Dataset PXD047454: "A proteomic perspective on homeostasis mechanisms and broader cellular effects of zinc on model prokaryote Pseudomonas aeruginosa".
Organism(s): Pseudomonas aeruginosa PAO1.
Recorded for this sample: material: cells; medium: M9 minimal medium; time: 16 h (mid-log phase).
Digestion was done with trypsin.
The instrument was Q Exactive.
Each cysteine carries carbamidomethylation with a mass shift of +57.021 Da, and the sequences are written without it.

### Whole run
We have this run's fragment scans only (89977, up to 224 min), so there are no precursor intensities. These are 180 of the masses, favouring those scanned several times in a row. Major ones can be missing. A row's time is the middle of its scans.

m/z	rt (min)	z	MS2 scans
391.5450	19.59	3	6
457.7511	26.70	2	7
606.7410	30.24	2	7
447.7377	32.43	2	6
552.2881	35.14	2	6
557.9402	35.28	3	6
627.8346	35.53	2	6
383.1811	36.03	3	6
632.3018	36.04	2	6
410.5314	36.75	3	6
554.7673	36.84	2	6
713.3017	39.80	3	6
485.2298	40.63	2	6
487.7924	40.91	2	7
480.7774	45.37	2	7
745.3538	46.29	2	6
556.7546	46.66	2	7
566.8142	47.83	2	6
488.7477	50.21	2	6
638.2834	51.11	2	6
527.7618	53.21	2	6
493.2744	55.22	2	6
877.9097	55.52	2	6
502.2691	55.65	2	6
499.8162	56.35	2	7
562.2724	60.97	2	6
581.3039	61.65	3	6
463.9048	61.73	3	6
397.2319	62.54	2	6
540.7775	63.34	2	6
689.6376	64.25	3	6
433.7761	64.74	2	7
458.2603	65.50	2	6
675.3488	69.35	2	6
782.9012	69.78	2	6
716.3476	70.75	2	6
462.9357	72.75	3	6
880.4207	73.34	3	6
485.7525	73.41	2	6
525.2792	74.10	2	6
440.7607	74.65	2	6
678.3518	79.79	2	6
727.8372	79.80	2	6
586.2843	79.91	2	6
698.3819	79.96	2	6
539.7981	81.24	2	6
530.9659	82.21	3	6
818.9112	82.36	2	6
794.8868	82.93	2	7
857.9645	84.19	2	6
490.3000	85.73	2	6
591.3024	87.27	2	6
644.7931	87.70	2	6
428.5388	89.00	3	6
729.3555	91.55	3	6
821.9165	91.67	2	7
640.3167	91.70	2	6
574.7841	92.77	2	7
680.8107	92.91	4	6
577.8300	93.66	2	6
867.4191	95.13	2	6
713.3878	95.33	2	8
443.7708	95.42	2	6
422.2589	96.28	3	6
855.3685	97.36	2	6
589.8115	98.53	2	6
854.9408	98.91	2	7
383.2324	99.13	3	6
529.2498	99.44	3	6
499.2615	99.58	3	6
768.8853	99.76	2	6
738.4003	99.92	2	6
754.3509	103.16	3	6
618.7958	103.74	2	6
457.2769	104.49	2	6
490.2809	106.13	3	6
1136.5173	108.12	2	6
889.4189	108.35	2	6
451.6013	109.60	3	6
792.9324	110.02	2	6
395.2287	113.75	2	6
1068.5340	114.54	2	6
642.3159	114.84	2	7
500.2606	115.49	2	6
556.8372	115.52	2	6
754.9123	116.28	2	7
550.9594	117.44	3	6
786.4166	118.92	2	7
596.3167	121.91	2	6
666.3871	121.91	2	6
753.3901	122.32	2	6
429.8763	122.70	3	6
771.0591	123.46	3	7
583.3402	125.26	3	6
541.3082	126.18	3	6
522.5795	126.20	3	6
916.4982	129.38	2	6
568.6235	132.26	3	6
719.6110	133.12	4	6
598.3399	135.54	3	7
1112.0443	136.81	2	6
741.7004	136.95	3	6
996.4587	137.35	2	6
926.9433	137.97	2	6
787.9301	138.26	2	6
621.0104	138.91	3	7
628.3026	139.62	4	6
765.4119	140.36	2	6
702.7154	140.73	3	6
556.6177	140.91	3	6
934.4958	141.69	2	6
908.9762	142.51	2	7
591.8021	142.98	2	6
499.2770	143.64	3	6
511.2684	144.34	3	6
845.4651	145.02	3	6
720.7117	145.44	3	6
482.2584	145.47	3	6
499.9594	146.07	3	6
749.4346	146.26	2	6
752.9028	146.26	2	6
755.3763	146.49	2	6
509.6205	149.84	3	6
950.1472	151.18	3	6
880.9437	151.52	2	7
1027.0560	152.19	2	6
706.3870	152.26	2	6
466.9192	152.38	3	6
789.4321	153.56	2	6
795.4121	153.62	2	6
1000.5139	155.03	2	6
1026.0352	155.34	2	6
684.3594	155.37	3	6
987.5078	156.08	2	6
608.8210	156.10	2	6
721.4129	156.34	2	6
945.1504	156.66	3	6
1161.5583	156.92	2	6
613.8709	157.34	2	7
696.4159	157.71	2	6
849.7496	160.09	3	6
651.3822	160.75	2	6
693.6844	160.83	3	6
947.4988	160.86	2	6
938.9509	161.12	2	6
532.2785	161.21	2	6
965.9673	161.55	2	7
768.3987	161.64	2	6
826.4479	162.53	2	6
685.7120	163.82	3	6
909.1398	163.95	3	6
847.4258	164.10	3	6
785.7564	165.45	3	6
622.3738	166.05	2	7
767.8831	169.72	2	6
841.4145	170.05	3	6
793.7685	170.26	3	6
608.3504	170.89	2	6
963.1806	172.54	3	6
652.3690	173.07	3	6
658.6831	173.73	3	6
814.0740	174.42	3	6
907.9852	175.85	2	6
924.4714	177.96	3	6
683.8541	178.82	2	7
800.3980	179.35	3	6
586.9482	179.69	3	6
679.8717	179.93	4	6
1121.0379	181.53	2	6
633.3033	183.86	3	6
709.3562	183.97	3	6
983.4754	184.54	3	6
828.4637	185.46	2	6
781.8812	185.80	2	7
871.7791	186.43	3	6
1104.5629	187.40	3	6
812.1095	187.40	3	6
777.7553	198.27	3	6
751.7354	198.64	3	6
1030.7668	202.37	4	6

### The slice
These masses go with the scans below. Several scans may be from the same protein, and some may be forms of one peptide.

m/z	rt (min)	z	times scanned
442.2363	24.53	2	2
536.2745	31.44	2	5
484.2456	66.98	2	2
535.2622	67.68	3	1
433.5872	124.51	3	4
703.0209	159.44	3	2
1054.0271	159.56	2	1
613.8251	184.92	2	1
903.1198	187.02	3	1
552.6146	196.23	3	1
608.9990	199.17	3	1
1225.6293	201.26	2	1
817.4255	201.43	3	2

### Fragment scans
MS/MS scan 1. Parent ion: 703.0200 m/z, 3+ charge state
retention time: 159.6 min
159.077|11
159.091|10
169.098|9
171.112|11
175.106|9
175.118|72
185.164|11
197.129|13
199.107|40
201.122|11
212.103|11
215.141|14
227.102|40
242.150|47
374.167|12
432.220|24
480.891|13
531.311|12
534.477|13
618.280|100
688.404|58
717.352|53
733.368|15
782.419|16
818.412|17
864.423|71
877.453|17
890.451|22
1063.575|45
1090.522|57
Best hit: VSINTAAVFNPEFVGEAADR (0.90)
Peaks accounted for:
| m/z | ion |
|---|---|
| 618.280 | y6 |
| 175.118 | y1 |
| 864.423 | y8 |
| 1090.522 | y10 |
| 717.352 | y7 |
| 242.150 | int. AAV |
| 199.107 | int. PE-CO |
| 227.102 | int. PE |
| 432.220 | y4 |
| 171.112 | int. AV |
| 212.103 | int. NP |
| 201.122 | int. SI |
| 169.098 | b2-H2O |

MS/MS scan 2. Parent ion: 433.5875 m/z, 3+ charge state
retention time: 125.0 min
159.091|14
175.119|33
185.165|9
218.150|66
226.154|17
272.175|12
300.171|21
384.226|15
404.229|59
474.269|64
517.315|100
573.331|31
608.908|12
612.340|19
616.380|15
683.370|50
Best hit: KPTGLDAVLWAK (0.99)
Peaks accounted for:
| m/z | ion |
|---|---|
| 517.315 | y4 |
| 218.150 | y2 |
| 404.229 | y3 |
| 683.370 | b7 |
| 300.171 | int. LW |
| 612.340 | b6 |
| 226.154 | b2 |
| 384.226 | b4 |
| 616.380 | y5 |
| 159.091 | Imm-W |
| 272.175 | int. LW-CO |

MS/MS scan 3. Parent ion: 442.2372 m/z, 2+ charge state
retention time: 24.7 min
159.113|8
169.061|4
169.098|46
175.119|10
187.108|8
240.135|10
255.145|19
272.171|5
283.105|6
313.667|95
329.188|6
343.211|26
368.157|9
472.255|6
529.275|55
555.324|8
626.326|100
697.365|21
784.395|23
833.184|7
Best hit: VSAPGEAPR (0.99)
Peaks accounted for:
| m/z | ion |
|---|---|
| 626.326 | y6 |
| 313.667 | y6 2+ |
| 529.275 | y5 |
| 169.098 | b2-H2O |
| 343.211 | y3 |
| 784.395 | y8 |
| 697.365 | y7 |
| 255.145 | y2-NH3 |
| 240.135 | b3-H2O |
| 175.119 | y1 |
| 187.108 | b2 |
| 159.113 | a2 |
| 472.255 | y4 |
| 272.171 | y2 |

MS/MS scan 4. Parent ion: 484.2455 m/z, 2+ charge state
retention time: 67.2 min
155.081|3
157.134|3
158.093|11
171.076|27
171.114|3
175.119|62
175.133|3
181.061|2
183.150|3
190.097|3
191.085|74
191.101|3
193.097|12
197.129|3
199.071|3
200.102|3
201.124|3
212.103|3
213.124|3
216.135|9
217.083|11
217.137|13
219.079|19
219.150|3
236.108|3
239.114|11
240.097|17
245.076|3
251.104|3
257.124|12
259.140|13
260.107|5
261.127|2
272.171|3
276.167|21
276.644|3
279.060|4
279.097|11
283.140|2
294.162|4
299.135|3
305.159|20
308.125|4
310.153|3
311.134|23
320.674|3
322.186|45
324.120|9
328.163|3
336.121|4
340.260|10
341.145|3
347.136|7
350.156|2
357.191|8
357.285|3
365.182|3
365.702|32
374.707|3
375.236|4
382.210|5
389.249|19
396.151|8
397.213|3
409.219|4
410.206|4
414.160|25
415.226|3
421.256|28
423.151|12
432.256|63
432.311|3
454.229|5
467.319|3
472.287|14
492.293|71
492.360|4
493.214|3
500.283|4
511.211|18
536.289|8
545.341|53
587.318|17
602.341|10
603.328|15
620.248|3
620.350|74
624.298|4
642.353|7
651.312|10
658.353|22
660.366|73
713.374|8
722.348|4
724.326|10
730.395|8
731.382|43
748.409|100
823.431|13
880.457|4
Best hit: SGYDLGVTR (0.99)
Peaks accounted for:
| m/z | ion |
|---|---|
| 660.366 | y6 |
| 432.256 | y4 |
| 175.119 | y1 |
| 545.341 | y5 |
| 276.167 | y2 |
| 823.431 | y7 |
| 259.140 | y2-NH3 |
| 423.151 | b4 |
| 158.093 | y1-NH3 |
| 642.353 | y6-H2O |
| 880.457 | y8 |
| 308.125 | b3 |
| 336.121 | int. GYD |
| 375.236 | y3 |
| 415.226 | y4-NH3 |

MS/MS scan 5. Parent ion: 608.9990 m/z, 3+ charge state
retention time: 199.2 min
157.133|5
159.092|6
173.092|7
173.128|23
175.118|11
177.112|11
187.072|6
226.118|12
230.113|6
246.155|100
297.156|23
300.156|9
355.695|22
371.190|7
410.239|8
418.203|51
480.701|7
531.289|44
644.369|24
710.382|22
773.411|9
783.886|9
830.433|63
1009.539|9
Best hit: TAPQALTQALGELLGDAR (0.90)
Peaks accounted for:
| m/z | ion |
|---|---|
| 246.155 | y2 |
| 830.433 | y8 |
| 418.203 | y4 |
| 531.289 | y5 |
| 644.369 | y6 |
| 297.156 | int. APQ |
| 226.118 | int. PQ |
| 175.118 | y1 |
| 773.411 | y7 |
| 300.156 | int. LGE |
| 410.239 | int. PQAL |
| 371.190 | int. ALGE |
| 173.092 | b2 |
| 187.072 | int. GE |
| 230.113 | int. TQ |

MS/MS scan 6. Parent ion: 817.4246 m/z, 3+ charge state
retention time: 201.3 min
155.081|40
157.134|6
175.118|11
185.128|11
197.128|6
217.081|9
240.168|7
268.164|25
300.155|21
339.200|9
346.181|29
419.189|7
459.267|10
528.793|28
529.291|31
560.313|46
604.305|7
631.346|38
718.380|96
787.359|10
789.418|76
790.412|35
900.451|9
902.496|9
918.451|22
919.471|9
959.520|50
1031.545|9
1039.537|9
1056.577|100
Best hit: LADFGVDSLITDFPGLASATLGNR (0.99)
Peaks accounted for:
| m/z | ion |
|---|---|
| 1056.577 | y11 |
| 718.380 | y7 |
| 789.418 | y8 |
| 959.520 | y10 |
| 560.313 | y5 |
| 155.081 | int. PG |
| 631.346 | y6 |
| 529.291 | y11 2+ isotope |
| 346.181 | y3 |
| 528.793 | y11 2+ |
| 268.164 | int. PGL |
| 918.451 | b9 |
| 300.155 | b3 |
| 175.118 | y1 |
| 185.128 | b2 |
| 459.267 | y4 |
| 787.359 | b8-H2O |
| 339.200 | int. PGLA |
| 1031.545 | b10 |
| 900.451 | b9-H2O |
| 217.081 | int. TD |
| 902.496 | y9 |
| 1039.537 | y11-NH3 |
| 419.189 | int. DFGV |
| 157.134 | a2 |

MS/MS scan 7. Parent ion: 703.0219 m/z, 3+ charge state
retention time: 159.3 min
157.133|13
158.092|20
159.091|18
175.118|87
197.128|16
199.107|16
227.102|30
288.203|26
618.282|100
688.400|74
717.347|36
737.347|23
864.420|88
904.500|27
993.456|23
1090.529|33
The same precursor as scan 1 and at about the same time. Recurring here: scan 1's y1, y6, y7, y8 and y10.
Best hit: VSINTAAVFNPEFVGEAADR (0.90)
Peaks accounted for:
| m/z | ion |
|---|---|
| 618.282 | y6 |
| 864.420 | y8 |
| 175.118 | y1 |
| 717.347 | y7 |
| 1090.529 | y10 |
| 227.102 | int. PE |
| 993.456 | y9 |
| 158.092 | y1-NH3 |
| 199.107 | int. PE-CO |

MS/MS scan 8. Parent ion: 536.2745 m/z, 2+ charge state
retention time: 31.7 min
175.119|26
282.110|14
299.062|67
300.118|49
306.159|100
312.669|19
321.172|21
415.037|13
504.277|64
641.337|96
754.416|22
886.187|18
Best hit: DTTLHTVER (0.99)
Peaks accounted for:
| m/z | ion |
|---|---|
| 641.337 | y5 |
| 504.277 | y4 |
| 300.118 | b3-H2O |
| 175.119 | y1 |
| 754.416 | y6 |
| 321.172 | y5 2+ |

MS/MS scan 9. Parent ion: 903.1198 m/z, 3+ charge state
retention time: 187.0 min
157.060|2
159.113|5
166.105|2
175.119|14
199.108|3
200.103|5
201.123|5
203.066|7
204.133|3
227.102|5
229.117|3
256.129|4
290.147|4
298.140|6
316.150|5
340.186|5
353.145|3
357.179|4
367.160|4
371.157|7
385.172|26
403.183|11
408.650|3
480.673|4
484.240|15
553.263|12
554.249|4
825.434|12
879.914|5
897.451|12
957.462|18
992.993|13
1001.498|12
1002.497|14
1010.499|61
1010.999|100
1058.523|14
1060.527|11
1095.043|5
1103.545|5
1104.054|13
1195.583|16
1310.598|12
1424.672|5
Best hit: SDLSVSVPELGSLLDHTGPLAEAEDR (0.90)
Peaks accounted for:
| m/z | ion |
|---|---|
| 1010.999 | y19 2+ isotope |
| 1010.499 | y19 2+ |
| 385.172 | b4-H2O |
| 957.462 | y9 |
| 1195.583 | y11 |
| 484.240 | b5-H2O |
| 1058.523 | y10 |
| 175.119 | y1 |
| 825.434 | b16 2+ |
| 1001.498 | y19-H2O 2+ |
| 1310.598 | y12 |
| 897.451 | y17 2+ |
| 403.183 | b4 |
| 203.066 | b2 |
| 298.140 | b3-H2O |
| 316.150 | b3 |
| 227.102 | int. PE |
| 1095.043 | y21-NH3 2+ |
| 340.186 | int. PEL |
| 1103.545 | y21 2+ |
| 201.123 | int. LS |
| 256.129 | int. TGP |
| 290.147 | y2 |
| 229.117 | int. DL |
| 199.108 | int. PE-CO |

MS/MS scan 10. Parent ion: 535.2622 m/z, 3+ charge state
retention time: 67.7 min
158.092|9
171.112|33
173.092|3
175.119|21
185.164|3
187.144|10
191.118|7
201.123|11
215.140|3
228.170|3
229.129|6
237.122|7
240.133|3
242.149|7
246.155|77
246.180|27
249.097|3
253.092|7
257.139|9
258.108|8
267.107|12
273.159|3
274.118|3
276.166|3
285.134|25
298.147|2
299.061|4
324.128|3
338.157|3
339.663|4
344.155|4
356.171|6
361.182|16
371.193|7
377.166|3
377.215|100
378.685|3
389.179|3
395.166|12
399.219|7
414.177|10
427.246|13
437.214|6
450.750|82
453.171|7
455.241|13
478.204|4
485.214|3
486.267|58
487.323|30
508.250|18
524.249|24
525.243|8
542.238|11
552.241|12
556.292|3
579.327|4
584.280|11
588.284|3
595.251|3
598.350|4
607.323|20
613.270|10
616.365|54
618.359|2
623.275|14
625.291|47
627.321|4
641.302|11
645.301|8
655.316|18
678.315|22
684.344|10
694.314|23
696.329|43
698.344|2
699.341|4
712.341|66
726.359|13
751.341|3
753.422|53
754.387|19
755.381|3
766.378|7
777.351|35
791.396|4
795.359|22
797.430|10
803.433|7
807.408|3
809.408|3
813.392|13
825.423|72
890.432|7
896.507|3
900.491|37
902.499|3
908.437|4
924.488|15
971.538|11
Best hit: VAEHDAATLATYDAR (0.99)
Peaks accounted for:
| m/z | ion |
|---|---|
| 246.155 | y2 |
| 625.291 | y5 |
| 696.329 | y6 |
| 777.351 | b8-H2O |
| 171.112 | b2 |
| 524.249 | y4 |
| 694.314 | b7 |
| 678.315 | y6-H2O |
| 795.359 | b8 |
| 175.119 | y1 |
| 361.182 | y3 |
| 623.275 | b6 |
| 395.166 | int. HDAA |
| 552.241 | b5 |
| 584.280 | y11 2+ |
| 158.092 | y1-NH3 |
| 258.108 | int. DAA |
| 890.432 | b9-H2O |
| 453.171 | int. AEHD |
| 437.214 | b4 |
| 229.129 | y2-NH3 |
| 339.663 | y6-H2O 2+ |
| 344.155 | y3-NH3 |
| 791.396 | y7-H2O |
| 908.437 | b9 |
| 324.128 | int. HDA |
| 809.408 | y7 |
| 389.179 | b8-H2O 2+ |
Probable second peptide in the scan: VAFHEGALVK, 2+, precursor 535.80. Ions: y2 246.180, b4 455.241, y5 487.323, y6 616.365, b6 641.302, b7 712.341, y7 753.422, b8 825.423, y8 900.491, b9 924.488

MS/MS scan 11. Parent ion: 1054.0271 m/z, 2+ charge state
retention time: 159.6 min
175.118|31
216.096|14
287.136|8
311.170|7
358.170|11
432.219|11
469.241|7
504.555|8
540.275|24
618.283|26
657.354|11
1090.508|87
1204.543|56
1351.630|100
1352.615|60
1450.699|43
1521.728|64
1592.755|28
The same neutral mass as scan 1, at another charge and at about the same time. Shared peaks include that scan's y1, y4, y6 and y10.
Best hit: VSINTAAVFNPEFVGEAADR (0.90)
Peaks accounted for:
| m/z | ion |
|---|---|
| 1351.630 | y12 |
| 1090.508 | y10 |
| 1521.728 | y14 |
| 1204.543 | y11 |
| 1450.699 | y13 |
| 175.118 | y1 |
| 1592.755 | y15 |
| 618.283 | y6 |
| 216.096 | int. NT |
| 358.170 | int. NTAA |
| 657.354 | b7 |
| 432.219 | y4 |
| 287.136 | int. NTA |

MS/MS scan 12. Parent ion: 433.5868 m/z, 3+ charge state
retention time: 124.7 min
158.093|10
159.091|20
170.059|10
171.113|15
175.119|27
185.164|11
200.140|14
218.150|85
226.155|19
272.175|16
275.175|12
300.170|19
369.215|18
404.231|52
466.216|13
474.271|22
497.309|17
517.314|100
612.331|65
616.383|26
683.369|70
The same precursor as scan 2 and at about the same time. Shared peaks include scan 2's b2, b6, b7, y2, y3, y4 and y5.
Best hit: KPTGLDAVLWAK (0.99)
Peaks accounted for:
| m/z | ion |
|---|---|
| 517.314 | y4 |
| 218.150 | y2 |
| 683.369 | b7 |
| 612.331 | b6 |
| 404.231 | y3 |
| 616.383 | y5 |
| 159.091 | Imm-W |
| 300.170 | int. LW |
| 226.155 | b2 |
| 369.215 | int. PTGL |
| 497.309 | b5 |
| 272.175 | int. LW-CO |
| 171.113 | int. GL |
| 200.140 | y2-H2O |

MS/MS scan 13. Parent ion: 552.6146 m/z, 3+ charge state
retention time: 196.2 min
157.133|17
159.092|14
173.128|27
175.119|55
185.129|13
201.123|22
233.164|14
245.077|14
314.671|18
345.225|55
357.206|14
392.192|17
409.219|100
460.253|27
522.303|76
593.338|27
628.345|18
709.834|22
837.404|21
Best hit: SLIQETFDEALSFR (0.90)
Peaks accounted for:
| m/z | ion |
|---|---|
| 409.219 | y3 |
| 522.303 | y4 |
| 175.119 | y1 |
| 593.338 | y5 |
| 173.128 | a2 |
| 201.123 | b2 |
| 837.404 | y7 |
| 157.133 | int. AL-CO |
| 392.192 | y3-NH3 |
| 245.077 | int. DE |
| 185.129 | int. AL |

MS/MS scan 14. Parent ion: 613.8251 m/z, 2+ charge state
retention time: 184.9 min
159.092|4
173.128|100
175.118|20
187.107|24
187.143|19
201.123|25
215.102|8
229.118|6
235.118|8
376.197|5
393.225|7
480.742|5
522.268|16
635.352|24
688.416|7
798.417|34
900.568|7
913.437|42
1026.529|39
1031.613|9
Best hit: SILDYLEFAR (0.99)
Peaks accounted for:
| m/z | ion |
|---|---|
| 173.128 | a2 |
| 913.437 | y7 |
| 1026.529 | y8 |
| 798.417 | y6 |
| 201.123 | b2 |
| 635.352 | y5 |
| 175.118 | y1 |
| 522.268 | y4 |
| 393.225 | y3 |
| 229.118 | int. LD |
| 376.197 | y3-NH3 |

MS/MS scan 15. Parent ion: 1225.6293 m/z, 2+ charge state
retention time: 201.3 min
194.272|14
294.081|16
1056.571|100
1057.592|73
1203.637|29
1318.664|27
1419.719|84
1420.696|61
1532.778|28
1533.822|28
Best hit: LADFGVDSLITDFPGLASATLGNR (0.60)
Peaks accounted for:
| m/z | ion |
|---|---|
| 1056.571 | y11 |
| 1419.719 | y14 |
| 1203.637 | y12 |
| 1318.664 | y13 |

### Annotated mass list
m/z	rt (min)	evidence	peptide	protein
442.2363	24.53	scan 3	VSAPGEAPR	hisF1
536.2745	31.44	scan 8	DTTLHTVER	hisF1
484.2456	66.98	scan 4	SGYDLGVTR	hisF1
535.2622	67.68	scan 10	VAEHDAATLATYDAR	Probable phosphodiesterase (Q9HZL4)
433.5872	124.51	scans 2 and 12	KPTGLDAVLWAK	hisF1
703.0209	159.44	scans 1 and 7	VSINTAAVFNPEFVGEAADR	hisF1
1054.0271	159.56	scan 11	VSINTAAVFNPEFVGEAADR	hisF1
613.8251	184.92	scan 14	SILDYLEFAR	ldcA
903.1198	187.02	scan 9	SDLSVSVPELGSLLDHTGPLAEAEDR	ldcA
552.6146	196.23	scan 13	SLIQETFDEALSFR	ldcA
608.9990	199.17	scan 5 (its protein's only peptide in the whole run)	TAPQALTQALGELLGDAR	Methyltransferase (Q9HWW9) (rests on one peptide)
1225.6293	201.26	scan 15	LADFGVDSLITDFPGLASATLGNR (uncertain)	Probable phosphodiesterase (Q9HZL4), if the peptide is right
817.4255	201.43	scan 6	LADFGVDSLITDFPGLASATLGNR	Probable phosphodiesterase (Q9HZL4)

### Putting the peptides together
- Scans 1, 2, 3, 4, 7, 8, 11 and 12: 5 peptides of Imidazole glycerol phosphate synthase subunit hisF1 (hisF1, Q9HU44). These scans cover residues 61-69, 101-120, 135-143, 153-164 and 186-194 of its 256 residues.
- Scans 6 and 10: 2 peptides of Probable phosphodiesterase (PA2990, Q9HZL4). These scans cover residues 63-77 and 217-240 of its 240 residues. Scan 15 may belong here too.
- Scans 9, 13 and 14: 3 peptides of Lysine decarboxylase LdcA (ldcA, Q9I2S7). These scans cover residues 197-222, 453-466 and 708-717 of its 751 residues.